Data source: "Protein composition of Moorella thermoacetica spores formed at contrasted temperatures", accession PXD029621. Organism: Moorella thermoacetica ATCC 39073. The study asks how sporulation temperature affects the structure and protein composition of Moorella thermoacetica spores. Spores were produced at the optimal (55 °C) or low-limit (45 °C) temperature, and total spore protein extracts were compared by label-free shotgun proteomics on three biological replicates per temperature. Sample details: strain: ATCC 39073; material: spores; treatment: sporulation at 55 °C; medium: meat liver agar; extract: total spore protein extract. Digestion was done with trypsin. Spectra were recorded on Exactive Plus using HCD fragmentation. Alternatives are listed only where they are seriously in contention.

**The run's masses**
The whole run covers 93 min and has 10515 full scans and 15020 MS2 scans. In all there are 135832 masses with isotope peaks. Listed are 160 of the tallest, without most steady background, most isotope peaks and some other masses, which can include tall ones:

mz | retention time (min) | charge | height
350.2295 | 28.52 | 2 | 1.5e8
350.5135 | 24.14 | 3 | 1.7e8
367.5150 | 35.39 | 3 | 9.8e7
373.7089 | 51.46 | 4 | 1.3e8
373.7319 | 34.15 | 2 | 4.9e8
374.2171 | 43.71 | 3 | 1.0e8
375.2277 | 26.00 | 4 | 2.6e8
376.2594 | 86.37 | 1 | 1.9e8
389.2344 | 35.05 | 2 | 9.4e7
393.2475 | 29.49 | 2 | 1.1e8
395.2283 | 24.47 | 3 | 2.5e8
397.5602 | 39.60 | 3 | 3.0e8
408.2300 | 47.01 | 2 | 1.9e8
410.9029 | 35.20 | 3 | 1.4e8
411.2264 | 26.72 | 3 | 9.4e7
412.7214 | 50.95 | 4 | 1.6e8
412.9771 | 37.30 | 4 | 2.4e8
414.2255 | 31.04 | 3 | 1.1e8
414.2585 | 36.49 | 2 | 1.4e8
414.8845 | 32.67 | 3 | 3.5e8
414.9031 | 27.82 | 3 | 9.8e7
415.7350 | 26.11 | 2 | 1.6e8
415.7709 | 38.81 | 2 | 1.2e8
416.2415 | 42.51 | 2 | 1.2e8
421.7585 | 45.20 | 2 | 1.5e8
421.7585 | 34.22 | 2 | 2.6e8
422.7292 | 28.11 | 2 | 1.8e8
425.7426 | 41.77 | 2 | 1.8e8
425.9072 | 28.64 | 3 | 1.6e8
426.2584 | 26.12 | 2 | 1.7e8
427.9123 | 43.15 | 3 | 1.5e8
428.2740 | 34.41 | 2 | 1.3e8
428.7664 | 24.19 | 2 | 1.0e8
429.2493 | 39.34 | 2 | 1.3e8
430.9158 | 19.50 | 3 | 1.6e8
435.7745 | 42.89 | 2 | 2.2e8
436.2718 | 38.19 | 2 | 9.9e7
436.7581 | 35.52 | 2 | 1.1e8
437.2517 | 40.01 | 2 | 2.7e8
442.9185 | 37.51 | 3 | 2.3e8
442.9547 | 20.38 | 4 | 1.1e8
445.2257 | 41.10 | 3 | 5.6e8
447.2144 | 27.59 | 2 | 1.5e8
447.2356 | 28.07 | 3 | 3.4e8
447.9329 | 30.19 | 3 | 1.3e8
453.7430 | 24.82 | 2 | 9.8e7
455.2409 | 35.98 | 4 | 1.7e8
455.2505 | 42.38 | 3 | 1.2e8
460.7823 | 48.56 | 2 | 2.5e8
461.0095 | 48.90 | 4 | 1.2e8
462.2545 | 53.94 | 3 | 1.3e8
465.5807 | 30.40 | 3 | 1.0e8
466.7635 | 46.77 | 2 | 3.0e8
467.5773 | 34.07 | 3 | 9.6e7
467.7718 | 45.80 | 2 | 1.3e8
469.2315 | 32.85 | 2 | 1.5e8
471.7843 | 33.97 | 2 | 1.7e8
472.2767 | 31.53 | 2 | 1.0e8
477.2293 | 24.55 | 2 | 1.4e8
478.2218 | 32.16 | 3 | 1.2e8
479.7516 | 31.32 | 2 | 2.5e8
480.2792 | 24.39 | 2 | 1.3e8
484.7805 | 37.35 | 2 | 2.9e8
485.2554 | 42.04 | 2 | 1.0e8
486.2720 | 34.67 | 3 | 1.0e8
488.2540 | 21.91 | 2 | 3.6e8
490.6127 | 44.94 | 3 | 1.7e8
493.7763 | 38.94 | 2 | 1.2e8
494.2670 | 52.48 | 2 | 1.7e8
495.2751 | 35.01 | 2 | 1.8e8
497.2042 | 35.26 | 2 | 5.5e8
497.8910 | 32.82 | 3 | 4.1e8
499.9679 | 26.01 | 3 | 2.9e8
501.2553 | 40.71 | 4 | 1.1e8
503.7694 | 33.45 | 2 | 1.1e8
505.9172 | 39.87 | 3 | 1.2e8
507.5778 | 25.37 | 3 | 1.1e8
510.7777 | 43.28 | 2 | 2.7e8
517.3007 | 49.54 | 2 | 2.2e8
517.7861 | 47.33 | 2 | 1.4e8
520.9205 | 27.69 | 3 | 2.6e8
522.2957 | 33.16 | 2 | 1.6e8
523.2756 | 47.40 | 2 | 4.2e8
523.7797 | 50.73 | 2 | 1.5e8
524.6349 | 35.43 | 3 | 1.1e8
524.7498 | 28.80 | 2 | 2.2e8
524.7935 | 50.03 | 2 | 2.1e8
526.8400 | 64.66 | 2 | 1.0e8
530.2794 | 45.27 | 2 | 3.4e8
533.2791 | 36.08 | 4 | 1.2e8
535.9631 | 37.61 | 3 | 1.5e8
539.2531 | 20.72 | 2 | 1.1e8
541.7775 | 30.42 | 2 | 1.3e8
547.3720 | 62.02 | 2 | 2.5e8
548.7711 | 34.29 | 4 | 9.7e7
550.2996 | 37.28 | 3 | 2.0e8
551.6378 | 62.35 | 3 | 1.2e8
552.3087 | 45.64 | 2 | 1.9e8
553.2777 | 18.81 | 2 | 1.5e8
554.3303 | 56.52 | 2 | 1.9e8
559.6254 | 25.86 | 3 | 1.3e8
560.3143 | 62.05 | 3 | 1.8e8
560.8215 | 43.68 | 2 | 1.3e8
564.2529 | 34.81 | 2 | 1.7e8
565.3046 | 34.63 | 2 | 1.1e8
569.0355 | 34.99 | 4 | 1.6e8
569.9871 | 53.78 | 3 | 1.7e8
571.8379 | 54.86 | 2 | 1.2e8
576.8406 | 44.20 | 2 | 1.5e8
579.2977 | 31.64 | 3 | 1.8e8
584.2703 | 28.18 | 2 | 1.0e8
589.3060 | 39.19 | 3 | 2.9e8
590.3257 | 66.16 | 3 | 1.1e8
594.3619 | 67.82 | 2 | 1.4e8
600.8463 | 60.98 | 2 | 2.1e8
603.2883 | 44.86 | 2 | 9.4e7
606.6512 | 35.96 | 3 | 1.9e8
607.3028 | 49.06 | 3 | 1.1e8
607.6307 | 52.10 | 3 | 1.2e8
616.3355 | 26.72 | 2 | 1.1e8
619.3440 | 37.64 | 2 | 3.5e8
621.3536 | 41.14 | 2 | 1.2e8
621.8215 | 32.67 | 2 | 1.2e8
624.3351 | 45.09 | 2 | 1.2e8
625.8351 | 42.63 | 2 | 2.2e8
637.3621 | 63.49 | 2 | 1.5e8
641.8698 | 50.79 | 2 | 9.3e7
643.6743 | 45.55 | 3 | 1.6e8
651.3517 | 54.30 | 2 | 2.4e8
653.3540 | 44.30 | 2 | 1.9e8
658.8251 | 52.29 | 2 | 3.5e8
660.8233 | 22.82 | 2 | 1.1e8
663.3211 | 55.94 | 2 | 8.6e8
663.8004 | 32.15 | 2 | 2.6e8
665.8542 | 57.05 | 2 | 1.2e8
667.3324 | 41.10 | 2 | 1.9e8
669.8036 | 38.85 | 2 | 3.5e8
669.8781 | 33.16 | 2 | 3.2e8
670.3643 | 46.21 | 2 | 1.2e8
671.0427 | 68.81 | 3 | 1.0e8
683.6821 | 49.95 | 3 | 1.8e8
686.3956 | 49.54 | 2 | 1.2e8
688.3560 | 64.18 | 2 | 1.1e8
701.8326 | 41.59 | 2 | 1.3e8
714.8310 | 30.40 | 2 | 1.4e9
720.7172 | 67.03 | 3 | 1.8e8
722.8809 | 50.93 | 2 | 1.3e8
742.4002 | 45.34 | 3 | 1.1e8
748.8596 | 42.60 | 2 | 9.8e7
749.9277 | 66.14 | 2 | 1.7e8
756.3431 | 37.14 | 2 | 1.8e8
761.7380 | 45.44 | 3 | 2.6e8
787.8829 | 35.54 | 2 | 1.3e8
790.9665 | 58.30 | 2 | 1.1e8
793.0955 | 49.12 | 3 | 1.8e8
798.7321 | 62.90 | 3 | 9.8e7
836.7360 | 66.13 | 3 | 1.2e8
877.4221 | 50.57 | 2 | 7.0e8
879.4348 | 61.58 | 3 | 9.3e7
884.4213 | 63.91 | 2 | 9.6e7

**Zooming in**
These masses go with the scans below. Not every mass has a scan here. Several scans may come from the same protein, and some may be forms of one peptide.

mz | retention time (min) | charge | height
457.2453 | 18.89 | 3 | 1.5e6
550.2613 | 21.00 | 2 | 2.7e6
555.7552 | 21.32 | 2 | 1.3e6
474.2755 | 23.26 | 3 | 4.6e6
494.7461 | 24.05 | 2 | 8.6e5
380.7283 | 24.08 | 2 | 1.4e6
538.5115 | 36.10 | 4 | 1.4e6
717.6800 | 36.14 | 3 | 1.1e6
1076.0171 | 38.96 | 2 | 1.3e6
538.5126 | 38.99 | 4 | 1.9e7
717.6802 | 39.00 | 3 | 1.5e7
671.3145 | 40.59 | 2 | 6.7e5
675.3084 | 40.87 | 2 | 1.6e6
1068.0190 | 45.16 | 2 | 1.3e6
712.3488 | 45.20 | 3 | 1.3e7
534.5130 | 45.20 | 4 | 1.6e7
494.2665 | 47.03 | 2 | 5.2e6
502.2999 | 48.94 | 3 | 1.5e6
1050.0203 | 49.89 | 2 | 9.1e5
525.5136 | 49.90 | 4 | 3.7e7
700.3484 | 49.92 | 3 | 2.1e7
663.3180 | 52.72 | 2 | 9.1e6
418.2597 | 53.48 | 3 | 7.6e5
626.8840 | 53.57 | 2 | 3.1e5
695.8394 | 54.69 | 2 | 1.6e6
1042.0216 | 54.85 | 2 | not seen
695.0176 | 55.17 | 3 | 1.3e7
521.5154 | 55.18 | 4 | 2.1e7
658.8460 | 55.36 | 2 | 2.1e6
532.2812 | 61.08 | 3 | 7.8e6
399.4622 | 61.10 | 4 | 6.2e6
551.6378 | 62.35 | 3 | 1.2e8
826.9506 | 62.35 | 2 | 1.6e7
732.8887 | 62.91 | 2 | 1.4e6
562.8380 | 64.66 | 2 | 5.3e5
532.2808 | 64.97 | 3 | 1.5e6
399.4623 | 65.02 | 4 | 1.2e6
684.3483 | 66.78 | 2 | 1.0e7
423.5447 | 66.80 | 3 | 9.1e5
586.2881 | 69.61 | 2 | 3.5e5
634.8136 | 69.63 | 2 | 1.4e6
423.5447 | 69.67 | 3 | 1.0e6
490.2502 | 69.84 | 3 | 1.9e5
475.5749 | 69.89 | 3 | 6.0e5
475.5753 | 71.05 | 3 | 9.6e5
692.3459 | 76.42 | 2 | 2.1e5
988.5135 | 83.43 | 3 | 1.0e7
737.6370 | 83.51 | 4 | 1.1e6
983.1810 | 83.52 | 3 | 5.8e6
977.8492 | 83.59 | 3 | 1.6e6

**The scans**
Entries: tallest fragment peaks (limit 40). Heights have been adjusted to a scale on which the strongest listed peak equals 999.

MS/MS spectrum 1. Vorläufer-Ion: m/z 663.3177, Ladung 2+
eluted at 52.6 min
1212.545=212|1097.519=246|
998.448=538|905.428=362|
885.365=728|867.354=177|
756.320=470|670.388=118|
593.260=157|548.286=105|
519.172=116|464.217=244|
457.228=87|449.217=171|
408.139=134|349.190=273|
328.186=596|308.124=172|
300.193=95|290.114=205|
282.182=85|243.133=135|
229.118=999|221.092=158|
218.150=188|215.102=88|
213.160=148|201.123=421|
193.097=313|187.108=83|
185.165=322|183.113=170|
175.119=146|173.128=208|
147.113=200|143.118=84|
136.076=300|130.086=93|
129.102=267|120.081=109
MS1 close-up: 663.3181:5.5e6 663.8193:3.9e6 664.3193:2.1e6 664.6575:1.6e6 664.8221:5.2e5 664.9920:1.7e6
Peptide: IDVIEYEDMAK, confident, 99%
From: Pyruvate:ferredoxin oxidoreductase (Moth_0064, Q2RMD6)
Fragment assignments:
147.11  y1
218.15  y2
349.19  y3
464.22  y4
593.26  y5
756.32  y6
885.37  y7
998.45  y8
1097.52  y9
1212.55  y10
229.12  b2
328.19  b3
129.10  y1-18
130.09  y1-17
867.35  y7-18
201.12  a2
300.19  a3
185.17  internal VI-28
187.11  internal DV-28
213.16  internal VI
215.10  internal DV
243.13  internal IE
408.14  internal YED
457.23  internal DVIE
136.08  Y immonium

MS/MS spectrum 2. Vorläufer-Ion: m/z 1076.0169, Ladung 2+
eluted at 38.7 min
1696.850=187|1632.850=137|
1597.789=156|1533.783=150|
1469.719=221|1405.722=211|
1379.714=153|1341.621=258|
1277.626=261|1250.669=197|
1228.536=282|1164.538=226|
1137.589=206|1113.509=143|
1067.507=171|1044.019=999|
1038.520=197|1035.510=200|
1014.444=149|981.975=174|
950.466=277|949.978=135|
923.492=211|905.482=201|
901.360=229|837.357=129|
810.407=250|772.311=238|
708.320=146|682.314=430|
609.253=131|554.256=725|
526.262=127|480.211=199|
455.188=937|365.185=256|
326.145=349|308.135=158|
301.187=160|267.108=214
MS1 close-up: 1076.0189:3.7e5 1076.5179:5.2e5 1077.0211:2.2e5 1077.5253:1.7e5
Peptide: TSHEVQKIDVIEYEDM(+15.99)AK, confident, 99%
From: Pyruvate:ferredoxin oxidoreductase (Moth_0064, Q2RMD6)
Fragment assignments:
365.19  y3
480.21  y4
609.25  y5
772.31  y6
901.36  y7
1014.44  y8
1113.51  y9
1228.54  y10
1341.62  y11
1469.72  y12
1597.79  y13
1696.85  y14
981.98  y16^2
326.15  b3
455.19  b4
554.26  b5
682.31  b6
810.41  b7
923.49  b8
1038.52  b9
1137.59  b10
1250.67  b11
1379.71  b12
301.19  y3-64
708.32  y6-64
837.36  y7-64
1164.54  y10-64
1277.63  y11-64
1405.72  y12-64
1533.78  y13-64
1632.85  y14-64
949.98  y16-64^2
308.14  b3-18
905.48  b8-18
526.26  a5
1044.02  parent-64^2
1067.51  parent-17^2
267.11  internal HE

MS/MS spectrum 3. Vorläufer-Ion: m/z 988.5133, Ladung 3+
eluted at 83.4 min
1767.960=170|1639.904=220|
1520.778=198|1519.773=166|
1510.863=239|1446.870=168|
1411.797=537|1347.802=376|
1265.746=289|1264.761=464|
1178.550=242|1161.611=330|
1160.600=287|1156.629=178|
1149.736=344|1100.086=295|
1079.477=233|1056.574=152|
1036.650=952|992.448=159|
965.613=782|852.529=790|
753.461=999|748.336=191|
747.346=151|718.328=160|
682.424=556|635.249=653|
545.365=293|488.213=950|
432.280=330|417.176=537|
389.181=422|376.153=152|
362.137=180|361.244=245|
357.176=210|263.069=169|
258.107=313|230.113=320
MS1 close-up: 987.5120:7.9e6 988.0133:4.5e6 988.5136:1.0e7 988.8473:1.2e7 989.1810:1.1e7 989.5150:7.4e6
Peptide: QTGFAM(+15.99)LSSASVQEVM(+15.99)DLALVAHLATLK, confident, 99%
From: Pyruvate:ferredoxin oxidoreductase (Moth_0064, Q2RMD6)
Fragment assignments:
361.24  y3
432.28  y4
545.37  y5
682.42  y6
753.46  y7
852.53  y8
965.61  y9
1036.65  y10
1149.74  y11
1264.76  y12
1411.80  y13
1510.86  y14
1639.90  y15
1767.96  y16
1056.57  y20^2
1100.09  y21^2
1156.63  y22^2
230.11  b2
1347.80  y13-64
1446.87  y14-64
417.18  b4-17
488.21  b5-17
635.25  b6-17
747.35  b7-18
748.34  b7-17
992.45  b10-18
1079.48  b11-18
1178.55  b12-18
258.11  internal QE
263.07  internal M(+15.99)D
357.18  internal VQE
362.14  internal VM(+15.99)D
376.15  internal EVM(+15.99)

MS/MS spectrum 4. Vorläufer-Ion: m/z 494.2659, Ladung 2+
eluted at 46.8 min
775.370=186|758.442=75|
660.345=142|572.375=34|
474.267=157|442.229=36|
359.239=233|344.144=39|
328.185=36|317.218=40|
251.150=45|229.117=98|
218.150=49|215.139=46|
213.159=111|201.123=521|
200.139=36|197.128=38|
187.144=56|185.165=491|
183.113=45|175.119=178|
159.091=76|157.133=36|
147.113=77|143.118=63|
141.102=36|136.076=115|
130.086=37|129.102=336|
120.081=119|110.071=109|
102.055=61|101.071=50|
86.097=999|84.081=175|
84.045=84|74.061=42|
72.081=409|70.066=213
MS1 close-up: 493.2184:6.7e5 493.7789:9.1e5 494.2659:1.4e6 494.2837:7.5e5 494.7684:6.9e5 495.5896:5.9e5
Peptide: LVDWDAIR, confident, 99%
From: Pyruvate:ferredoxin oxidoreductase (Moth_0064, Q2RMD6)
Fragment assignments:
175.12  y1
359.24  y3
474.27  y4
660.35  y5
775.37  y6
213.16  b2
328.19  b3
185.17  a2
72.08  V immonium
86.10  L/I immonium
159.09  W immonium

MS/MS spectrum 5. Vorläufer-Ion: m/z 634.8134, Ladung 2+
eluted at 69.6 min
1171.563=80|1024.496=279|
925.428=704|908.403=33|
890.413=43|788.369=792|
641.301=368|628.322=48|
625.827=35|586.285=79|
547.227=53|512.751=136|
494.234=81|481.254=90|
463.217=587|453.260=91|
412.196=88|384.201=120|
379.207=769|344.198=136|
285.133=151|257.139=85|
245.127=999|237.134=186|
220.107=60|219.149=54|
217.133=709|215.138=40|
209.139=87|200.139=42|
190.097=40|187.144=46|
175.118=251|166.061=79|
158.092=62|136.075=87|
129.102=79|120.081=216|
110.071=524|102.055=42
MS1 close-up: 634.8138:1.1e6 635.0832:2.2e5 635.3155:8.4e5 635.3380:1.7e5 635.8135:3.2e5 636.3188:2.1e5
Peptide: PFVHFFDGFR, confident, 99%
From: Pyruvate:ferredoxin oxidoreductase (Moth_0064, Q2RMD6)
Fragment assignments:
175.12  y1
379.21  y3
494.23  y4
641.30  y5
788.37  y6
925.43  y7
463.22  y7^2
1024.50  y8
512.75  y8^2
1171.56  y9
586.29  y9^2
245.13  b2
344.20  b3
481.25  b4
628.32  b5
890.41  b7
158.09  y1-17
908.40  y7-17
217.13  a2
453.26  a4
209.14  internal VH-28
237.13  internal VH
257.14  internal HF-28
285.13  internal HF
384.20  internal FVH
547.23  internal HFFD
110.07  H immonium
120.08  F immonium

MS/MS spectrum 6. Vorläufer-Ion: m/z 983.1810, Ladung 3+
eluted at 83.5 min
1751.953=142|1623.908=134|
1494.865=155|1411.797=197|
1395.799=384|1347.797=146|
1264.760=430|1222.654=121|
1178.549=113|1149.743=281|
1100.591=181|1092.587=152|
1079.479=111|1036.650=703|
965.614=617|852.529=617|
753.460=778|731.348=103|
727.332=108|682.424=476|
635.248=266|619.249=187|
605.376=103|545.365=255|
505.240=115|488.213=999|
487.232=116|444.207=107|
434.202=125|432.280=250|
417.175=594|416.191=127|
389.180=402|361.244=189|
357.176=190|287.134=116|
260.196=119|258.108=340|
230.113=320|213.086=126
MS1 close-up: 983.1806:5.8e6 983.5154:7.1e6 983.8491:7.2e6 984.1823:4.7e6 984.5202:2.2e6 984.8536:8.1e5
Relative to scan 3, this peptide measures about 16.00 Da lighter. The peaks in common include scan 3's y5, y6, y7, y8, y9, y10, y11 and y12. Moved by the same mass: that scan's y13 to 1395.80, y14 to 1494.87, y15 to 1623.91, y16 to 1751.95.
Peptide: QTGFAM(+15.99)LSSASVQEVMDLALVAHLATLK, confident, 99%
From: Pyruvate:ferredoxin oxidoreductase (Moth_0064, Q2RMD6)
Fragment assignments:
260.20  y2
361.24  y3
432.28  y4
545.37  y5
682.42  y6
753.46  y7
852.53  y8
965.61  y9
1036.65  y10
1149.74  y11
1264.76  y12
1395.80  y13
1494.87  y14
1623.91  y15
1751.95  y16
230.11  b2
287.13  b3
434.20  b4
505.24  b5
213.09  b2-17
416.19  b4-18
417.18  b4-17
487.23  b5-18
488.21  b5-17
635.25  b6-17
1079.48  b11-18
1178.55  b12-18
258.11  internal QE
357.18  internal VQE
444.21  internal SVQE

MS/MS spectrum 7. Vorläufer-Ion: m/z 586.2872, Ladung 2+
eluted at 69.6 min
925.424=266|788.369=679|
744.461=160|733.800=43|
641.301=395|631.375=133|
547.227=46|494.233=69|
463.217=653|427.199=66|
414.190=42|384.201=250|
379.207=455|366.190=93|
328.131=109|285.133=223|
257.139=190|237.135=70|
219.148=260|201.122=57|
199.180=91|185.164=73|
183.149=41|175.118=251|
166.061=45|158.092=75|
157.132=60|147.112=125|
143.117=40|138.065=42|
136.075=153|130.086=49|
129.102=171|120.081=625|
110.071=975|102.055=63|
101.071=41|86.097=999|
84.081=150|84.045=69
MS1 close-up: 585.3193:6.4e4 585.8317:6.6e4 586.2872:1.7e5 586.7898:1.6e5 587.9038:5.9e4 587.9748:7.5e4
Against scan 5, the neutral mass is about 97.05 Da lighter. The two peak together, so the shorter may have broken off the longer in the ion source. Recurring here: scan 5's y1, y3, y4, y5, y6, y7 and y7^2. Moved by the same mass: scan 5's b4 to 384.20 (b3 here).
Peptide: FVHFFDGFR, confident, 99%
From: Pyruvate:ferredoxin oxidoreductase (Moth_0064, Q2RMD6)
Fragment assignments:
175.12  y1
379.21  y3
494.23  y4
641.30  y5
788.37  y6
925.42  y7
463.22  y7^2
384.20  b3
158.09  y1-17
366.19  b3-18
219.15  a2
237.14  internal VH
257.14  internal HF-28
285.13  internal HF
547.23  internal HFFD
110.07  H immonium
120.08  F immonium

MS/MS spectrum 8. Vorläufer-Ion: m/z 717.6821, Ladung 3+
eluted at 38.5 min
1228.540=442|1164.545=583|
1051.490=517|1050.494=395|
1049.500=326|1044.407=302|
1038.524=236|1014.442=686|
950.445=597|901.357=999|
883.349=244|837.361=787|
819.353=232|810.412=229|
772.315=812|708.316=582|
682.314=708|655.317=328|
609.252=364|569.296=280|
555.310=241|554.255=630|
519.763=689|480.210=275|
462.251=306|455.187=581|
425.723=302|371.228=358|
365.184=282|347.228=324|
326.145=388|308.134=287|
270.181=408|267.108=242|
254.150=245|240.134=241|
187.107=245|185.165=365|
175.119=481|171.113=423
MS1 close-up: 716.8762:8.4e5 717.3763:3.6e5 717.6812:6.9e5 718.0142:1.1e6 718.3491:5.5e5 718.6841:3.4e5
The same neutral mass as scan 2, at another charge and at about the same time. Recurring here: that scan's b9, y3, y4, y5, y6, y7, y8 and y10.
Peptide: TSHEVQKIDVIEYEDM(+15.99)AK, confident, 99%
From: Pyruvate:ferredoxin oxidoreductase (Moth_0064, Q2RMD6)
Fragment assignments:
365.18  y3
480.21  y4
609.25  y5
772.32  y6
901.36  y7
1014.44  y8
1228.54  y10
326.15  b3
455.19  b4
554.26  b5
682.31  b6
810.41  b7
462.25  b8^2
1038.52  b9
519.76  b9^2
569.30  b10^2
708.32  y6-64
837.36  y7-64
883.35  y7-18
950.45  y8-64
1164.55  y10-64
308.13  b3-18
267.11  internal HE

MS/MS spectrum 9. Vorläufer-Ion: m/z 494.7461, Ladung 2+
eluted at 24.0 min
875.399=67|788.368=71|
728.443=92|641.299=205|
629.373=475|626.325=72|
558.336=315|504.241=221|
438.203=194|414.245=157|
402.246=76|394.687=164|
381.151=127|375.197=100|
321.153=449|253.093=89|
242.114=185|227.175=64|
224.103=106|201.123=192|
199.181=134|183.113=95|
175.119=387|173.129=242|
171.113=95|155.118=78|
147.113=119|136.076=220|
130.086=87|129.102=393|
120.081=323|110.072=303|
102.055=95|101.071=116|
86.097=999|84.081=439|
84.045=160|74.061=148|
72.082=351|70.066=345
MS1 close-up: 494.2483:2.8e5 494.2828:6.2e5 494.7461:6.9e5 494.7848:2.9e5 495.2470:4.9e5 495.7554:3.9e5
Peptide: LSFHEAER, confident, 99%
From: Cyclic dehypoxanthine futalosine synthase (mqnC, Q2RHE5)
Fragment assignments:
175.12  y1
375.20  y3
504.24  y4
641.30  y5
321.15  y5^2
788.37  y6
394.69  y6^2
875.40  y7
438.20  y7^2
201.12  b2
183.11  b2-18
173.13  a2
84.05  E-18 immonium
86.10  L/I immonium
102.06  E immonium
110.07  H immonium
120.08  F immonium
Apparently also in the isolation window: ASTVAGVVQR/2 at m/z 494.28, with y3 402.25, y5 558.34, y6 629.37, y7 728.44

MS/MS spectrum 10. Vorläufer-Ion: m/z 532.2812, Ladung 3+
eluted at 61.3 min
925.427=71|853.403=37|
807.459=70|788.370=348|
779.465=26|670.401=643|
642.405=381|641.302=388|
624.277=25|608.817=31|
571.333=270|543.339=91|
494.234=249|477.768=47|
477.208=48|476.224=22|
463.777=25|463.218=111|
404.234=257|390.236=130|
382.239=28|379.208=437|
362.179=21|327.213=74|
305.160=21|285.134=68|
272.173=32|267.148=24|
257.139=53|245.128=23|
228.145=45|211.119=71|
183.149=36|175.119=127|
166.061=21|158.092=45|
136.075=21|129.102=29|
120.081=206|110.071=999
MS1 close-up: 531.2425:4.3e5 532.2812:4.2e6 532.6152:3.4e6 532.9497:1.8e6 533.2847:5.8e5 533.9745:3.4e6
Relative to scan 5, this peptide measures about 326.21 Da heavier. Shared peaks include that scan's y1, y3, y4, y5, y6, y7 and y7^2. Moved by the same mass: scan 5's b2 to 571.33 (b5 here), b3 to 670.40 (b6 here), b4 to 807.46 (b7 here).
Peptide: ARVPFVHFFDGFR, confident, 99%
From: Pyruvate:ferredoxin oxidoreductase (Moth_0064, Q2RMD6)
Fragment assignments:
175.12  y1
379.21  y3
494.23  y4
641.30  y5
788.37  y6
925.43  y7
463.22  y7^2
228.15  b2
327.21  b3
571.33  b5
670.40  b6
807.46  b7
404.23  b7^2
477.77  b8^2
608.82  b10^2
158.09  y1-17
305.16  y2-17
362.18  y3-17
476.22  y4-18
477.21  y4-17
624.28  y5-17
211.12  b2-17
543.34  a5
642.41  a6
779.47  a7
245.13  internal PF
257.14  internal HF-28
285.13  internal HF
110.07  H immonium
120.08  F immonium

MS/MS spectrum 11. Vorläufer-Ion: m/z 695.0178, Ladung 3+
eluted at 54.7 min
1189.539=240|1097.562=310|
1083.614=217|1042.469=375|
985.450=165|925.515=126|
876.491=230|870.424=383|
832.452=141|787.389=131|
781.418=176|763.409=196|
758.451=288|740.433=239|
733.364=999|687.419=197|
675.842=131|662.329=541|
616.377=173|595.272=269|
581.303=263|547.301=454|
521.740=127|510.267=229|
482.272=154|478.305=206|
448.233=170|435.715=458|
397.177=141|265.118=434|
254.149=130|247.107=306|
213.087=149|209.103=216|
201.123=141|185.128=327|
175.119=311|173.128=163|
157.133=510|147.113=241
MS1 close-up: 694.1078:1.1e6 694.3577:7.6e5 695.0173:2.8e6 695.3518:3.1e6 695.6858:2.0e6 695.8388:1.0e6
Peptide: ALSTHALSIFGDHADVMAAR, confident, 99%
From: Pyruvate:ferredoxin oxidoreductase (Moth_0064, Q2RMD6)
Fragment assignments:
175.12  y1
448.23  y4
547.30  y5
662.33  y6
733.36  y7
870.42  y8
435.72  y8^2
985.45  y9
1042.47  y10
521.74  y10^2
1189.54  y11
595.27  y11^2
787.39  y15^2
185.13  b2
510.27  b5
581.30  b6
781.42  b8
675.84  b13^2
254.15  b3-18
763.41  b8-18
876.49  b9-18
157.13  a2
482.27  a5
173.13  internal LS-28
201.12  internal LS
209.10  internal HA

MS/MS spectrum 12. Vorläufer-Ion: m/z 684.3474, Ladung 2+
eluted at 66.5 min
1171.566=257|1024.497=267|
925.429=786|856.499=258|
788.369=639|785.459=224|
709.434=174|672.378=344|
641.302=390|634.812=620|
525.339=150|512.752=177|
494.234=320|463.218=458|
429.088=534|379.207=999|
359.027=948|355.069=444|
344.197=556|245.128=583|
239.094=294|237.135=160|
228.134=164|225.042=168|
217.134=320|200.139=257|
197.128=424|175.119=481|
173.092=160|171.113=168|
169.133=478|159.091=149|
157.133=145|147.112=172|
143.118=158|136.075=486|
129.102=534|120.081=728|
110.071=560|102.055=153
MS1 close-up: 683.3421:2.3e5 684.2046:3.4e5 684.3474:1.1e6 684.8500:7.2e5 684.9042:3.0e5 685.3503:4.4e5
Relative to scan 5, the neutral mass is about 99.07 Da heavier. The peaks in common include that scan's y4, y5, y6, y7, y7^2, y8, y8^2 and y9. Shifted by that mass: scan 5's b2 to 344.20 (b3 here).
Peptide: VPFVHFFDGFR, confident, 99%
From: Pyruvate:ferredoxin oxidoreductase (Moth_0064, Q2RMD6)
Fragment assignments:
175.12  y1
379.21  y3
494.23  y4
641.30  y5
788.37  y6
925.43  y7
463.22  y7^2
1024.50  y8
512.75  y8^2
1171.57  y9
634.81  y10^2
197.13  b2
344.20  b3
169.13  a2
217.13  internal PF-28
237.14  internal VH
245.13  internal PF
110.07  H immonium
120.08  F immonium

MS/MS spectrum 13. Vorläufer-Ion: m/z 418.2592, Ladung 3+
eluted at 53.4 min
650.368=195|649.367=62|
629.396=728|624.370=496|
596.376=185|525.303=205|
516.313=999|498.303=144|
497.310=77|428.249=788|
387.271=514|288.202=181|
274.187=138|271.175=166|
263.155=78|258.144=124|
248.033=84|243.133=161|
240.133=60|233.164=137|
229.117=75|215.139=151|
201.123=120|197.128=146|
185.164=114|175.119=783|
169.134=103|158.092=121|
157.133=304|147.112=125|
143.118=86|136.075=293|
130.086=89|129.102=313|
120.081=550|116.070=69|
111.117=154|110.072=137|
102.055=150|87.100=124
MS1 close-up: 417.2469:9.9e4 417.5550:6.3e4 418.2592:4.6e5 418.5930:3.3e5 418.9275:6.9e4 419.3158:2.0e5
Peptide: KEGLPVIEVLR, confident, 99%
From: Cyclic dehypoxanthine futalosine synthase (mqnC, Q2RHE5)
Fragment assignments:
175.12  y1
288.20  y2
387.27  y3
516.31  y4
629.40  y5
258.14  b2
428.25  b4
525.30  b5
263.16  b5^2
624.37  b6
158.09  y1-17
271.18  y2-17
498.30  y4-18
240.13  b2-18
497.31  a5
596.38  a6
169.13  internal PV-28
197.13  internal PV
201.12  internal EV-28
215.14  internal IE-28
229.12  internal EV
243.13  internal IE
102.06  E immonium

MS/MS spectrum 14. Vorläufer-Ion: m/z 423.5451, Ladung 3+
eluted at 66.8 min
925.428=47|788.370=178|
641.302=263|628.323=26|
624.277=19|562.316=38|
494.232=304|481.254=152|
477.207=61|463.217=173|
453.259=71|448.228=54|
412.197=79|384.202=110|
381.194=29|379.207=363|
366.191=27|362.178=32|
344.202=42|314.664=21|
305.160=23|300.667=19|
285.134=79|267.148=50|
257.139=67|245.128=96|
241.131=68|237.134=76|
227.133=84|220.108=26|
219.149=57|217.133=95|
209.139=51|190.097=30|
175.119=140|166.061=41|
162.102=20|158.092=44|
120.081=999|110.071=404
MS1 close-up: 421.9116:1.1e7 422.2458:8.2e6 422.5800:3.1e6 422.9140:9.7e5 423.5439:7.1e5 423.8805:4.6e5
Same neutral mass as scan 5, at another charge, but 3 min earlier. Shared peaks include scan 5's b5, y1, y3, y4, y5, y6, y7 and y7^2.
Peptide: PFVHFFDGFR, confident, 99%
From: Pyruvate:ferredoxin oxidoreductase (Moth_0064, Q2RMD6)
Fragment assignments:
175.12  y1
379.21  y3
494.23  y4
641.30  y5
788.37  y6
925.43  y7
463.22  y7^2
245.13  b2
481.25  b4
241.13  b4^2
628.32  b5
314.66  b5^2
158.09  y1-17
305.16  y2-17
362.18  y3-17
477.21  y4-17
624.28  y5-17
217.13  a2
453.26  a4
209.14  internal VH-28
237.13  internal VH
257.14  internal HF-28
285.13  internal HF
384.20  internal FVH
110.07  H immonium
120.08  F immonium

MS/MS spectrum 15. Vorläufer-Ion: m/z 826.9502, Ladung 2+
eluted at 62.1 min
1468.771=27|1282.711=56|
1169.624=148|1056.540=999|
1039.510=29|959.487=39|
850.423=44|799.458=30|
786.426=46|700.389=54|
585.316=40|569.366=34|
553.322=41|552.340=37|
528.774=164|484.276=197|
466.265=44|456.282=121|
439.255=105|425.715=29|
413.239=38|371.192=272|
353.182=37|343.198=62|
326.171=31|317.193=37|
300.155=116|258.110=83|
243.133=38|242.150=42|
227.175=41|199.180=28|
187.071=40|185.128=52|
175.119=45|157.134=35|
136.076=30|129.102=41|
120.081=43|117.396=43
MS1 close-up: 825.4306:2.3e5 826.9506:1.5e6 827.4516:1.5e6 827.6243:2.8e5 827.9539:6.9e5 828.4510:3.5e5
Peptide: IAGELLPC(+57.02)VFHVAAR, confident, 99%
From: Pyruvate:ferredoxin oxidoreductase (Moth_0064, Q2RMD6)
Fragment assignments:
175.12  y1
317.19  y3
553.32  y5
700.39  y6
799.46  y7
959.49  y8
1056.54  y9
528.77  y9^2
1169.62  y10
585.32  y10^2
1282.71  y11
1468.77  y13
185.13  b2
242.15  b3
371.19  b4
484.28  b5
1039.51  y9-17
353.18  b4-18
466.27  b5-18
157.13  a2
343.20  a4
456.28  a5
187.07  internal GE
199.18  internal LL-28
227.18  internal LL
243.13  internal EL
258.11  internal AGE
300.16  internal GEL
413.24  internal GELL
120.08  F immonium

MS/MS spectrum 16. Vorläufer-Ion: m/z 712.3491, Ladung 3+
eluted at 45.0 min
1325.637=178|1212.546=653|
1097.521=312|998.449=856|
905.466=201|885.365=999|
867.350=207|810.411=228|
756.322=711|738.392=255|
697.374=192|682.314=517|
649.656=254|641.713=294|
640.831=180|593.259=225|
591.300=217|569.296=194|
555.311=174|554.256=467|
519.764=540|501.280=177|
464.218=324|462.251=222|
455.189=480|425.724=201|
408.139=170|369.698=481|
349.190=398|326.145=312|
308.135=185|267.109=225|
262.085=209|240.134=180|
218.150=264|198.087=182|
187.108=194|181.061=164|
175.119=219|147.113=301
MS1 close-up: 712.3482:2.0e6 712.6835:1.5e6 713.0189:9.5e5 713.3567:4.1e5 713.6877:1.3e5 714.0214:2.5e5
Against scan 2, this peptide measures about 15.99 Da lighter. Recurring here: scan 2's b3, b4, b5, b6 and b7. Shifted by that mass: that scan's y3 to 349.19, y4 to 464.22, y5 to 593.26, y6 to 756.32, y7 to 885.37.
Peptide: TSHEVQKIDVIEYEDMAK, confident, 99%
From: Pyruvate:ferredoxin oxidoreductase (Moth_0064, Q2RMD6)
Fragment assignments:
147.11  y1
218.15  y2
349.19  y3
464.22  y4
593.26  y5
756.32  y6
885.37  y7
998.45  y8
1097.52  y9
1212.55  y10
1325.64  y11
649.66  y16^3
326.15  b3
455.19  b4
554.26  b5
682.31  b6
810.41  b7
462.25  b8^2
519.76  b9^2
569.30  b10^2
867.35  y7-18
308.14  b3-18
267.11  internal HE
408.14  internal YED

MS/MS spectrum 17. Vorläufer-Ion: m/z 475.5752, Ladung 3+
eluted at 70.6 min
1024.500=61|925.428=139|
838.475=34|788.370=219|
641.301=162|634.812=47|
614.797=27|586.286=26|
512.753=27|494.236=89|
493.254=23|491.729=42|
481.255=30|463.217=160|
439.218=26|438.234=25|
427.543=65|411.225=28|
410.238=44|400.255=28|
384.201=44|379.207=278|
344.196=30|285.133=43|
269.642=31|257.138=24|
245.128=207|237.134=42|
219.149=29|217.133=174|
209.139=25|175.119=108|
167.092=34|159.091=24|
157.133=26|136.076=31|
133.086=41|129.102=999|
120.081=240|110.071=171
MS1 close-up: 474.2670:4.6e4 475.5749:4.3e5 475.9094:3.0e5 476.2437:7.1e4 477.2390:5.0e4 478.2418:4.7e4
Peptide: no reliable match

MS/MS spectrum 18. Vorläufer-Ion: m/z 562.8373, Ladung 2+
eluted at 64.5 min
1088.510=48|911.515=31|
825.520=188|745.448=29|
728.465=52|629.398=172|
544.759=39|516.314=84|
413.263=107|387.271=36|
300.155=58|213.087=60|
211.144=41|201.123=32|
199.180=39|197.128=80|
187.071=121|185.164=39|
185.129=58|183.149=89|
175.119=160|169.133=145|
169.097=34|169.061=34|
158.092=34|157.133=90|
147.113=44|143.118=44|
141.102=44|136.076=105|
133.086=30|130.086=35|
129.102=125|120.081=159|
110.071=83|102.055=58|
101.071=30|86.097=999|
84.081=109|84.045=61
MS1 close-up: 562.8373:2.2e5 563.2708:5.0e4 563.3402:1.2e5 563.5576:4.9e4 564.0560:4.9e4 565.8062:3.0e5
Against scan 13, this peptide measures about 128.10 Da lighter. Shared peaks include that scan's y1, y3, y4 and y5. Shifted by that mass: that scan's b4 to 300.16 (b3 here).
Peptide: EGLPVIEVLR, confident, 99%
From: Cyclic dehypoxanthine futalosine synthase (mqnC, Q2RHE5)
Fragment assignments:
175.12  y1
387.27  y3
516.31  y4
629.40  y5
728.47  y6
825.52  y7
413.26  y7^2
187.07  b2
300.16  b3
158.09  y1-17
169.06  b2-18
102.06  a1
169.13  internal PV-28
183.15  internal LP-28
197.13  internal PV
211.14  internal LP
84.05  E-18 immonium
86.10  L/I immonium

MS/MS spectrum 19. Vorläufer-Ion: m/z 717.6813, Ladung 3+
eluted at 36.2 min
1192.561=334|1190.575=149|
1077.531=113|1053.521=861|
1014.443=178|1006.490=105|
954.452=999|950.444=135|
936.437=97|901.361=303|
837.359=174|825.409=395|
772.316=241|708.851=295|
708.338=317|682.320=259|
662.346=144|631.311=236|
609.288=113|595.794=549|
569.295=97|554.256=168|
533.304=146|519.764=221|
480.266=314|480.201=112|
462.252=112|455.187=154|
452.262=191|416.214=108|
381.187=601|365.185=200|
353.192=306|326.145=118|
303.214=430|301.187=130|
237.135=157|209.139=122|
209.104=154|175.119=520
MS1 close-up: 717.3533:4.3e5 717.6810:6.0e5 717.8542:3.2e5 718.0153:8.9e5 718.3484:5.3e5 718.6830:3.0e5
Same precursor as scan 8, but 2 min earlier. Shared peaks include scan 8's b6, b8^2, b9^2, b10^2, y3, y6, y7 and y8.
Peptide: TSHEVQKIDVIEYEDM(+15.99)AK, confident, 99%
From: Pyruvate:ferredoxin oxidoreductase (Moth_0064, Q2RMD6)
Fragment assignments:
365.19  y3
772.32  y6
901.36  y7
1014.44  y8
326.15  b3
455.19  b4
554.26  b5
682.32  b6
462.25  b8^2
519.76  b9^2
569.30  b10^2
301.19  y3-64
416.21  y4-64
837.36  y7-64
950.44  y8-64

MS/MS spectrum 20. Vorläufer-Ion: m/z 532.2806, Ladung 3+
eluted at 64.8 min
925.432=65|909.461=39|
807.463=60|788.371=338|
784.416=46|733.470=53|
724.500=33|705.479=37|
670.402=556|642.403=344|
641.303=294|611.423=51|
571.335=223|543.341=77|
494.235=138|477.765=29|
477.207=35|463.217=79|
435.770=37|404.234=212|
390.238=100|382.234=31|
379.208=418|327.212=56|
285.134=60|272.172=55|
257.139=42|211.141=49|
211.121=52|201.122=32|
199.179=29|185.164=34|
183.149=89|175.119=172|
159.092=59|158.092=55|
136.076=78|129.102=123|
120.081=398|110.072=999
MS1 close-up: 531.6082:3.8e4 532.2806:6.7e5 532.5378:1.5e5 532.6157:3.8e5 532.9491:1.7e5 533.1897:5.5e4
Same precursor as scan 10, but 4 min later. Recurring here: that scan's b8^2, y1, y3, y4, y5, y6, y7 and y7^2.
Peptide: ARVPFVHFFDGFR, confident, 99%
From: Pyruvate:ferredoxin oxidoreductase (Moth_0064, Q2RMD6)
Fragment assignments:
175.12  y1
379.21  y3
494.24  y4
641.30  y5
788.37  y6
925.43  y7
463.22  y7^2
327.21  b3
571.34  b5
670.40  b6
807.46  b7
404.23  b7^2
477.77  b8^2
158.09  y1-17
477.21  y4-17
211.12  b2-17
543.34  a5
642.40  a6
257.14  internal HF-28
285.13  internal HF
110.07  H immonium
120.08  F immonium

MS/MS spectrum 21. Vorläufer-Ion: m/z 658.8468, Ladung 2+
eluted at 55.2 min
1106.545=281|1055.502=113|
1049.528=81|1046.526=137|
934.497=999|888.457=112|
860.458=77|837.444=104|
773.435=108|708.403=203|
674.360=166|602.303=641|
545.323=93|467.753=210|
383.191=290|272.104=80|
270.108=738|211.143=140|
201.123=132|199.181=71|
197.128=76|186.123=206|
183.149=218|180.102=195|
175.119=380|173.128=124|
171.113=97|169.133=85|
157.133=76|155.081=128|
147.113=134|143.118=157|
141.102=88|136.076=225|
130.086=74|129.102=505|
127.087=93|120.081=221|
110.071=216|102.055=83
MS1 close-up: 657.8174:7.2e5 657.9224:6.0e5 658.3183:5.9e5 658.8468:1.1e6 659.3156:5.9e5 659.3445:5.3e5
Peptide: LPGDPEGYLLSR, confident, 99%
From: Cyclic dehypoxanthine futalosine synthase (mqnC, Q2RHE5)
Fragment assignments:
175.12  y1
708.40  y6
837.44  y7
934.50  y8
467.75  y8^2
1049.53  y9
1106.55  y10
602.30  y11^2
211.14  b2
383.19  b4
183.15  a2
127.09  internal PG-28
155.08  internal PG
173.13  internal LS-28
201.12  internal LS
270.11  internal PGD
102.06  E immonium
136.08  Y immonium

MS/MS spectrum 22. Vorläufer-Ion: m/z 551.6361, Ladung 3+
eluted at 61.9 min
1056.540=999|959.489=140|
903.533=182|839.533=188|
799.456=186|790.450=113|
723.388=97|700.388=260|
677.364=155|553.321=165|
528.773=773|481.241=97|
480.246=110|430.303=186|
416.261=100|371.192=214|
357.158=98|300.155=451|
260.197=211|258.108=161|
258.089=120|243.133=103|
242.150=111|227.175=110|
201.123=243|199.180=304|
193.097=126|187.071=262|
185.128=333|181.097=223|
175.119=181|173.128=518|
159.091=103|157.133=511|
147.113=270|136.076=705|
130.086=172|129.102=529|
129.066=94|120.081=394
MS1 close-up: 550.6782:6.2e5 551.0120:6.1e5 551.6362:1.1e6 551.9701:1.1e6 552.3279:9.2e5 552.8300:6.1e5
The same neutral mass as scan 15, in a different charge state and at about the same time. Shared peaks include scan 15's b4, y1, y5, y6, y7, y8, y9 and y9^2.
Peptide: IAGELLPC(+57.02)VFHVAAR, confident, 99%
From: Pyruvate:ferredoxin oxidoreductase (Moth_0064, Q2RMD6)
Fragment assignments:
175.12  y1
416.26  y4
553.32  y5
700.39  y6
799.46  y7
959.49  y8
480.25  y8^2
1056.54  y9
528.77  y9^2
185.13  b2
242.15  b3
371.19  b4
157.13  a2
129.07  internal AG
187.07  internal GE
199.18  internal LL-28
227.18  internal LL
243.13  internal EL
258.09  internal PC(+57.02)
258.11  internal AGE
300.16  internal GEL
357.16  internal PC(+57.02)V
120.08  F immonium

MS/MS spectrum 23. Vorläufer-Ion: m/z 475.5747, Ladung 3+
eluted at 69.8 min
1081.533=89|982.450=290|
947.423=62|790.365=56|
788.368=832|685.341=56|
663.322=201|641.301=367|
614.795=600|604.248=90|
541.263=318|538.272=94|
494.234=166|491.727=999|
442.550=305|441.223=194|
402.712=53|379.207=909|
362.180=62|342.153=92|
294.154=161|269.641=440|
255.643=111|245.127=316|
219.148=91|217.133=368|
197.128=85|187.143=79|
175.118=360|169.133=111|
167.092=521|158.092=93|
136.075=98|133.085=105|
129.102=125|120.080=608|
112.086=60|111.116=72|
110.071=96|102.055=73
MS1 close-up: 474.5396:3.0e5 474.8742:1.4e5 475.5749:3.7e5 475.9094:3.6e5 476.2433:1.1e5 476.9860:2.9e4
Compared with scan 12, the neutral mass is about 57.02 Da heavier. The peaks in common include scan 12's b2, y1, y3, y4, y5 and y6. Moved by the same mass, divided by the ion's charge: that scan's y7 to 982.45, y7^2 to 491.73, y8^2 to 541.26, y10^2 to 663.32.
Peptide: VPFVH(+57.02)FFDGFR, fairly confident, 90%
From: Pyruvate:ferredoxin oxidoreductase (Moth_0064, Q2RMD6)
Fragment assignments:
175.12  y1
379.21  y3
494.23  y4
641.30  y5
788.37  y6
982.45  y7
491.73  y7^2
541.26  y8^2
614.80  y9^2
663.32  y10^2
442.55  y10^3
197.13  b2
158.09  y1-17
362.18  y3-17
169.13  a2
217.13  internal PF-28
245.13  internal PF
294.15  internal VH(+57.02)
342.15  internal H(+57.02)F
441.22  internal FVH(+57.02)
538.27  internal PFVH(+57.02)
604.25  internal H(+57.02)FFD
685.34  internal PFVH(+57.02)F
110.07  H immonium
112.09  R-17 immonium
120.08  F immonium

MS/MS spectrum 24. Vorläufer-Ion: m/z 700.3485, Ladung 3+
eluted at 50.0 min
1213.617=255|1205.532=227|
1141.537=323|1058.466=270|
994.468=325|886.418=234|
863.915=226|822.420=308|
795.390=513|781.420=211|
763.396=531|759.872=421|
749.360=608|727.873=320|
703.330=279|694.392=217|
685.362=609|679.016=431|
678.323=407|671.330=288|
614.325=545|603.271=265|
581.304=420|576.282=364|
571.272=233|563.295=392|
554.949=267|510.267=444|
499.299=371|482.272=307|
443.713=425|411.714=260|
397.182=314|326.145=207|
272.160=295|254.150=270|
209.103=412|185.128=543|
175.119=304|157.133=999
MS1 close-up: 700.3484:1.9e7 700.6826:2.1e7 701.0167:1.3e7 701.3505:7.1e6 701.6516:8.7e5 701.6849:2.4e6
Relative to scan 11, the neutral mass is about 15.99 Da heavier. Recurring here: scan 11's b2, b5, b6, b8 and y1. Moved by the same mass, divided by the ion's charge: scan 11's y5 to 563.30, y6 to 678.32, y7 to 749.36, y8 to 886.42, y8^2 to 443.71.
Peptide: ALSTHALSIFGDHADVM(+15.99)AAR, confident, 99%
From: Pyruvate:ferredoxin oxidoreductase (Moth_0064, Q2RMD6)
Fragment assignments:
175.12  y1
563.30  y5
678.32  y6
749.36  y7
886.42  y8
443.71  y8^2
1058.47  y10
1205.53  y11
603.27  y11^2
703.33  y13^2
759.87  y14^2
795.39  y15^2
863.92  y16^2
185.13  b2
272.16  b3
510.27  b5
581.30  b6
694.39  b7
781.42  b8
1213.62  b12
499.30  y5-64
614.33  y6-64
685.36  y7-64
822.42  y8-64
411.71  y8-64^2
994.47  y10-64
1141.54  y11-64
571.27  y11-64^2
671.33  y13-64^2
727.87  y14-64^2
763.40  y15-64^2
254.15  b3-18
157.13  a2
482.27  a5
679.02  parent-64^3
209.10  internal HA
326.15  internal STH
397.18  internal STHA

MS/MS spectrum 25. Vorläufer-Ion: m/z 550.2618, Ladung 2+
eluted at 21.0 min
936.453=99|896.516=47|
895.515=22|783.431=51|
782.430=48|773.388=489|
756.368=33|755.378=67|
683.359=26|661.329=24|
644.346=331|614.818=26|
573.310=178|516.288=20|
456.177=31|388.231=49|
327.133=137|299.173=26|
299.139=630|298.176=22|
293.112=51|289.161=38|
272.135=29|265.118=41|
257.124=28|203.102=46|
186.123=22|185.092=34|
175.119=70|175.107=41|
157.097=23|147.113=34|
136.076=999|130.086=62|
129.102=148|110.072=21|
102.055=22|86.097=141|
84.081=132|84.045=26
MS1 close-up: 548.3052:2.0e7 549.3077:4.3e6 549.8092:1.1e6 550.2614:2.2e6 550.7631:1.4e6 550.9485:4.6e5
Peptide: YYEAGQVNR, confident, 99%
From: Cyclic dehypoxanthine futalosine synthase (mqnC, Q2RHE5)
Fragment assignments:
175.12  y1
289.16  y2
388.23  y3
516.29  y4
573.31  y5
644.35  y6
773.39  y7
936.45  y8
327.13  b2
456.18  b3
272.14  y2-17
755.38  y7-18
756.37  y7-17
299.14  a2
257.12  internal AGQ
265.12  internal YE-28
293.11  internal YE
84.05  E-18 immonium
102.06  E immonium
136.08  Y immonium

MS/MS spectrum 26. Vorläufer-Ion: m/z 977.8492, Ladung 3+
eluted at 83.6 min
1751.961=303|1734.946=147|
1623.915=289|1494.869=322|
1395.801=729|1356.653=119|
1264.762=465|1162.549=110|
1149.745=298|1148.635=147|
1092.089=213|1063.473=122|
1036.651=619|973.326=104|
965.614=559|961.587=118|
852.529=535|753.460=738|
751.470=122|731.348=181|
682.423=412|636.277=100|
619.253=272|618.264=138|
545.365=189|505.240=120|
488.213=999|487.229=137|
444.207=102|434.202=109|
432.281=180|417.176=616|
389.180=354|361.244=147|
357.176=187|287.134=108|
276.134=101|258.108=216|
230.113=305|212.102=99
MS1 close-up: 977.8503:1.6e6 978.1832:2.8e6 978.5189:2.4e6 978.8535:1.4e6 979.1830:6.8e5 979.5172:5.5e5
Against scan 6, this peptide measures about 16.00 Da lighter. The peaks in common include that scan's y8, y9, y10, y12, y13, y14, y15 and y16.
Peptide: QTGFAMLSSASVQEVMDLALVAHLATLK, confident, 99%
From: Pyruvate:ferredoxin oxidoreductase (Moth_0064, Q2RMD6)
Fragment assignments:
361.24  y3
432.28  y4
545.37  y5
682.42  y6
753.46  y7
852.53  y8
965.61  y9
1036.65  y10
1264.76  y12
1395.80  y13
1494.87  y14
1623.92  y15
1751.96  y16
1092.09  y21^2
1148.64  y22^2
230.11  b2
287.13  b3
434.20  b4
505.24  b5
636.28  b6
1734.95  y16-17
212.10  b2-18
417.18  b4-17
487.23  b5-18
488.21  b5-17
618.26  b6-18
619.25  b6-17
731.35  b7-18
1162.55  b12-18
258.11  internal QE
276.13  internal GFA
357.18  internal VQE
444.21  internal SVQE

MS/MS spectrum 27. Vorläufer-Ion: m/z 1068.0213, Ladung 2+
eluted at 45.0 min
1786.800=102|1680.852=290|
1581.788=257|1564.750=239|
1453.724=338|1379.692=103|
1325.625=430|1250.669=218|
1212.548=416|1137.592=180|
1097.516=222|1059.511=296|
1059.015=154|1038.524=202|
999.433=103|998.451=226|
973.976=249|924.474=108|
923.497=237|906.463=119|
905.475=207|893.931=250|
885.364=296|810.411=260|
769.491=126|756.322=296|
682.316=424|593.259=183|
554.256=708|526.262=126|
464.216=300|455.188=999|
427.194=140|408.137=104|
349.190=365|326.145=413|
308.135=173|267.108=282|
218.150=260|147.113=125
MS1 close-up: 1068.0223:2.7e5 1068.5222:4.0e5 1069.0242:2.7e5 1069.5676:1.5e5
Same neutral mass as scan 16, at another charge and at about the same time. The peaks in common include scan 16's y4, y5, y6, y7, y8, y9, y10 and y11.
Peptide: TSHEVQKIDVIEYEDMAK, confident, 99%
From: Pyruvate:ferredoxin oxidoreductase (Moth_0064, Q2RMD6)
Fragment assignments:
147.11  y1
218.15  y2
349.19  y3
464.22  y4
593.26  y5
756.32  y6
885.36  y7
998.45  y8
1097.52  y9
1212.55  y10
1325.63  y11
1453.72  y12
1581.79  y13
1680.85  y14
973.98  y16^2
326.15  b3
455.19  b4
554.26  b5
682.32  b6
810.41  b7
923.50  b8
1038.52  b9
1137.59  b10
1250.67  b11
893.93  b15^2
1564.75  y13-17
308.14  b3-18
905.48  b8-18
906.46  b8-17
427.19  a4
526.26  a5
1059.02  parent-18^2
1059.51  parent-17^2
267.11  internal HE
408.14  internal YED

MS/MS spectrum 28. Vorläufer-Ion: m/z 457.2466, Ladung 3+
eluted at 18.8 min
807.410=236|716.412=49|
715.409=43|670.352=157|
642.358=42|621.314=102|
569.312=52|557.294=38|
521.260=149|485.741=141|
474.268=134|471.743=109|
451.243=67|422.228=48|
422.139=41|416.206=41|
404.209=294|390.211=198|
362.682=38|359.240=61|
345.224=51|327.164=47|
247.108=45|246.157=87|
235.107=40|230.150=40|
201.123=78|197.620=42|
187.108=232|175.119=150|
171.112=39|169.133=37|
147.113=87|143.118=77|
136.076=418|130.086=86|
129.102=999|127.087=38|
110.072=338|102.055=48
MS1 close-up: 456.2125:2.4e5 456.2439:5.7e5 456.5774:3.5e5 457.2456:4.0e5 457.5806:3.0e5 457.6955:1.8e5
Peptide: unidentified

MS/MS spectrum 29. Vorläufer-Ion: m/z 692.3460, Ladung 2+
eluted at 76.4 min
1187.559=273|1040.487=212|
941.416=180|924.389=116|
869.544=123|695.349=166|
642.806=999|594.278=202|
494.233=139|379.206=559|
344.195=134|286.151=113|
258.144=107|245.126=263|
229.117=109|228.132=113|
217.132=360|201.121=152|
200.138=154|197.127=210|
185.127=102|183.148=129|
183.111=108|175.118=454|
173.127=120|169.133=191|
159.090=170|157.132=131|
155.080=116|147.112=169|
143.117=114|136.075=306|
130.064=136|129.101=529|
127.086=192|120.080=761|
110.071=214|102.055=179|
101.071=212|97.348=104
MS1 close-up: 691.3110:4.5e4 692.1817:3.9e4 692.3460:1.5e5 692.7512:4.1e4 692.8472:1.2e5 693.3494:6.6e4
Compared with scan 12, this peptide measures about 16.00 Da heavier. The peaks in common include that scan's b2, b3, y1, y3 and y4. Moved by the same mass, divided by the ion's charge: that scan's y7 to 941.42, y8 to 1040.49, y9 to 1187.56, y10^2 to 642.81.
Peptide: VPFVH(+15.99)FFDGFR, leaning, 70%; none of these, doubtful, 30%
From: Pyruvate:ferredoxin oxidoreductase (Moth_0064, Q2RMD6), if the peptide is right
Fragment assignments:
175.12  y1
379.21  y3
494.23  y4
941.42  y7
1040.49  y8
1187.56  y9
594.28  y9^2
642.81  y10^2
197.13  b2
344.20  b3
924.39  y7-17
169.13  a2
217.13  internal PF-28
245.13  internal PF
110.07  H immonium
120.08  F immonium

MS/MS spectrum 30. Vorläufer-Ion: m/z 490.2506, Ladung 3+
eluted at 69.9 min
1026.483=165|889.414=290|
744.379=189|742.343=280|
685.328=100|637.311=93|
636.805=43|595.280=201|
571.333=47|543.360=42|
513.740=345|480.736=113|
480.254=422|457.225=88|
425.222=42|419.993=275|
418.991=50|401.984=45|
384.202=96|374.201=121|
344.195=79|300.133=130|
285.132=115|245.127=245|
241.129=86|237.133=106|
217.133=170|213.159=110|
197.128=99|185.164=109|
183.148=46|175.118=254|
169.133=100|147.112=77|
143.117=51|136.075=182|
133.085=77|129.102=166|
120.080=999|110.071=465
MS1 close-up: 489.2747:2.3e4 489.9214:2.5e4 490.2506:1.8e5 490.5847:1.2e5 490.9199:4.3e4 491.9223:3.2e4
Compared with scan 23, the neutral mass is about 44.03 Da heavier. Shared peaks include scan 23's b2. Moved by the same mass, divided by the ion's charge: that scan's y7^2 to 513.74 (y8^2 here), y9^2 to 636.81 (y10^2 here), y10^2 to 685.33 (y11^2 here), y10^3 to 457.23 (y11^3 here).
Peptide: VPFVHFFDGFRT, confident, 99%
From: Pyruvate:ferredoxin oxidoreductase (Moth_0064, Q2RMD6)
Fragment assignments:
480.25  y4
595.28  y5
742.34  y6
889.41  y7
513.74  y8^2
636.81  y10^2
685.33  y11^2
457.23  y11^3
197.13  b2
344.20  b3
169.13  a2
217.13  internal PF-28
237.13  internal VH
245.13  internal PF
285.13  internal HF
384.20  internal FVH
110.07  H immonium
120.08  F immonium

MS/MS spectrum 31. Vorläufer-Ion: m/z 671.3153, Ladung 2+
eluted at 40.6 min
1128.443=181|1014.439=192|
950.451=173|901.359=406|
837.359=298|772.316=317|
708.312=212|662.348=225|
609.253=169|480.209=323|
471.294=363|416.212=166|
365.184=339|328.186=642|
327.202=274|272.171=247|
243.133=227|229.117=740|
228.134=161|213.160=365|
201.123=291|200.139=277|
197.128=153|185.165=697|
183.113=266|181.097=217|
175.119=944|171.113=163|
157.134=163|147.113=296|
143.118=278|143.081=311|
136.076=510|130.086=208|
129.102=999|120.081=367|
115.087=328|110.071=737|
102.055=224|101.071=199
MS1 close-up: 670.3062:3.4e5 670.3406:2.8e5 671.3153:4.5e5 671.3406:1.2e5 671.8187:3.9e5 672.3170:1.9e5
Relative to scan 1, this peptide measures about 16.00 Da heavier. Shared peaks include scan 1's b2, b3 and y1. Moved by the same mass: scan 1's y3 to 365.18, y4 to 480.21, y5 to 609.25, y6 to 772.32, y7 to 901.36.
Peptide: IDVIEYEDM(+15.99)AK, confident, 99%
From: Pyruvate:ferredoxin oxidoreductase (Moth_0064, Q2RMD6)
Fragment assignments:
147.11  y1
365.18  y3
480.21  y4
609.25  y5
772.32  y6
901.36  y7
1014.44  y8
229.12  b2
328.19  b3
129.10  y1-18
130.09  y1-17
200.14  y2-18
416.21  y4-64
837.36  y7-64
201.12  a2
102.06  E immonium
136.08  Y immonium

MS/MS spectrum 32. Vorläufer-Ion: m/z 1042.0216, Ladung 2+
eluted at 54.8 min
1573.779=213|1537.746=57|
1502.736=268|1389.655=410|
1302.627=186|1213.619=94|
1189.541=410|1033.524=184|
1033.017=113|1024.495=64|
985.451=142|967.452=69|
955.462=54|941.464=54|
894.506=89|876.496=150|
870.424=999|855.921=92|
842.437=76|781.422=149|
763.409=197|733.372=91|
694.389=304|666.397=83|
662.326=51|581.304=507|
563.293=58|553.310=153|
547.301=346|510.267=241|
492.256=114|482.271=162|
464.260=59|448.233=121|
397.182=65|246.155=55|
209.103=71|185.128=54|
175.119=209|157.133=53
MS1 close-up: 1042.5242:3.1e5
The same neutral mass as scan 11, at another charge and at about the same time. The peaks in common include that scan's y1, y4, y5, y6, y7, y8, y9 and y11.
Peptide: ALSTHALSIFGDHADVMAAR, confident, 99%
From: Pyruvate:ferredoxin oxidoreductase (Moth_0064, Q2RMD6)
Fragment assignments:
175.12  y1
246.16  y2
448.23  y4
547.30  y5
662.33  y6
733.37  y7
870.42  y8
985.45  y9
1189.54  y11
1302.63  y12
1389.66  y13
1502.74  y14
1573.78  y15
855.92  y16^2
185.13  b2
510.27  b5
581.30  b6
694.39  b7
781.42  b8
894.51  b9
1213.62  b12
492.26  b5-18
563.29  b6-18
763.41  b8-18
876.50  b9-18
157.13  a2
482.27  a5
553.31  a6
666.40  a7
1033.02  parent-18^2
209.10  internal HA
397.18  internal STHA
1033.52  parent-18^2 M+1

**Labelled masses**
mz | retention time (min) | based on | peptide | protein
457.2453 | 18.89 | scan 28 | unlabelled | -
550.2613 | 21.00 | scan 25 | YYEAGQVNR | mqnC
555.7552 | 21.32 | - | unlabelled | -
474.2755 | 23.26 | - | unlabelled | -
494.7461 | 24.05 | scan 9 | LSFHEAER | mqnC
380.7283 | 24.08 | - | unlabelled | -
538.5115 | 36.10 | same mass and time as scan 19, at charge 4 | TSHEVQKIDVIEYEDM(+15.99)AK | Moth_0064
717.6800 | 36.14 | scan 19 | TSHEVQKIDVIEYEDM(+15.99)AK | Moth_0064
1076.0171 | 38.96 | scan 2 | TSHEVQKIDVIEYEDM(+15.99)AK | Moth_0064
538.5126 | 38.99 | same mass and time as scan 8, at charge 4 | TSHEVQKIDVIEYEDM(+15.99)AK | Moth_0064
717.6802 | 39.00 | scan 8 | TSHEVQKIDVIEYEDM(+15.99)AK | Moth_0064
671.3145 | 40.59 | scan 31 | IDVIEYEDM(+15.99)AK | Moth_0064
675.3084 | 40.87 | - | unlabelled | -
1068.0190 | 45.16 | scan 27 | TSHEVQKIDVIEYEDMAK | Moth_0064
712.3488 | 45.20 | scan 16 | TSHEVQKIDVIEYEDMAK | Moth_0064
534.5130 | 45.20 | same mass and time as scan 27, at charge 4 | TSHEVQKIDVIEYEDMAK | Moth_0064
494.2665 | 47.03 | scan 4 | LVDWDAIR | Moth_0064
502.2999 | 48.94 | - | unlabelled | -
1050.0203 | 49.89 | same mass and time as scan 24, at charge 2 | ALSTHALSIFGDHADVM(+15.99)AAR | Moth_0064
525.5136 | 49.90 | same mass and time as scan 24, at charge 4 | ALSTHALSIFGDHADVM(+15.99)AAR | Moth_0064
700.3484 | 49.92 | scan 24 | ALSTHALSIFGDHADVM(+15.99)AAR | Moth_0064
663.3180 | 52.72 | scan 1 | IDVIEYEDMAK | Moth_0064
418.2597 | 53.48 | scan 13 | KEGLPVIEVLR | mqnC
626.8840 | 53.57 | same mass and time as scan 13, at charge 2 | KEGLPVIEVLR | mqnC
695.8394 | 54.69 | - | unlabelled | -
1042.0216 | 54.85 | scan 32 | ALSTHALSIFGDHADVMAAR | Moth_0064
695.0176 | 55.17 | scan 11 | ALSTHALSIFGDHADVMAAR | Moth_0064
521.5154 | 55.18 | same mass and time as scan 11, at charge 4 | ALSTHALSIFGDHADVMAAR | Moth_0064
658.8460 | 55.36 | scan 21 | LPGDPEGYLLSR | mqnC
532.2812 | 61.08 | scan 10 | ARVPFVHFFDGFR | Moth_0064
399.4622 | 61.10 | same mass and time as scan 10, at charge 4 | ARVPFVHFFDGFR | Moth_0064
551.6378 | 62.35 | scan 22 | IAGELLPC(+57.02)VFHVAAR | Moth_0064
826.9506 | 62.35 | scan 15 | IAGELLPC(+57.02)VFHVAAR | Moth_0064
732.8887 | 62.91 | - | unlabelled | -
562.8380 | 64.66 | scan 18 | EGLPVIEVLR | mqnC
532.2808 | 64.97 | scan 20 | ARVPFVHFFDGFR | Moth_0064
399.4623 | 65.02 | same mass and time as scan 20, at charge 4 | ARVPFVHFFDGFR | Moth_0064
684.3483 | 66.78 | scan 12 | VPFVHFFDGFR | Moth_0064
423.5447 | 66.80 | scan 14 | PFVHFFDGFR | Moth_0064
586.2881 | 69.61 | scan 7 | FVHFFDGFR | Moth_0064
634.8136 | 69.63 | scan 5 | PFVHFFDGFR | Moth_0064
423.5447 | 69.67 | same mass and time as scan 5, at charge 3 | PFVHFFDGFR | Moth_0064
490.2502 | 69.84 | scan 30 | VPFVHFFDGFRT | Moth_0064
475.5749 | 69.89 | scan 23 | VPFVH(+57.02)FFDGFR | Moth_0064
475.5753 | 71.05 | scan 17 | unlabelled | -
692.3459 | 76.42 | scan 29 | VPFVH(+15.99)FFDGFR (uncertain) | Moth_0064, if the peptide is right
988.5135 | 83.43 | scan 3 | QTGFAM(+15.99)LSSASVQEVM(+15.99)DLALVAHLATLK | Moth_0064
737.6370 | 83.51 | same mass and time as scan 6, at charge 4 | QTGFAM(+15.99)LSSASVQEVMDLALVAHLATLK | Moth_0064
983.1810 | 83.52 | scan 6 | QTGFAM(+15.99)LSSASVQEVMDLALVAHLATLK | Moth_0064
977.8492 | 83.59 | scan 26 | QTGFAMLSSASVQEVMDLALVAHLATLK | Moth_0064

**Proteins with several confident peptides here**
- Scans 1, 2, 3, 4, 5, 6, 7, 8, 10, 11, 12, 14, 15, 16, 19, 20, 22, 23, 24, 26, 27, 30, 31 and 32: 11 peptides of Pyruvate:ferredoxin oxidoreductase (Moth_0064, Q2RMD6). These scans cover residues 98-199 of its 1171 residues. Scan 29 may belong here too.
- Scans 9, 13, 18, 21 and 25: 5 peptides of Cyclic dehypoxanthine futalosine synthase (mqnC, Q2RHE5). These scans cover residues 15-22, 75-86, 148-158 and 352-360 of its 360 residues.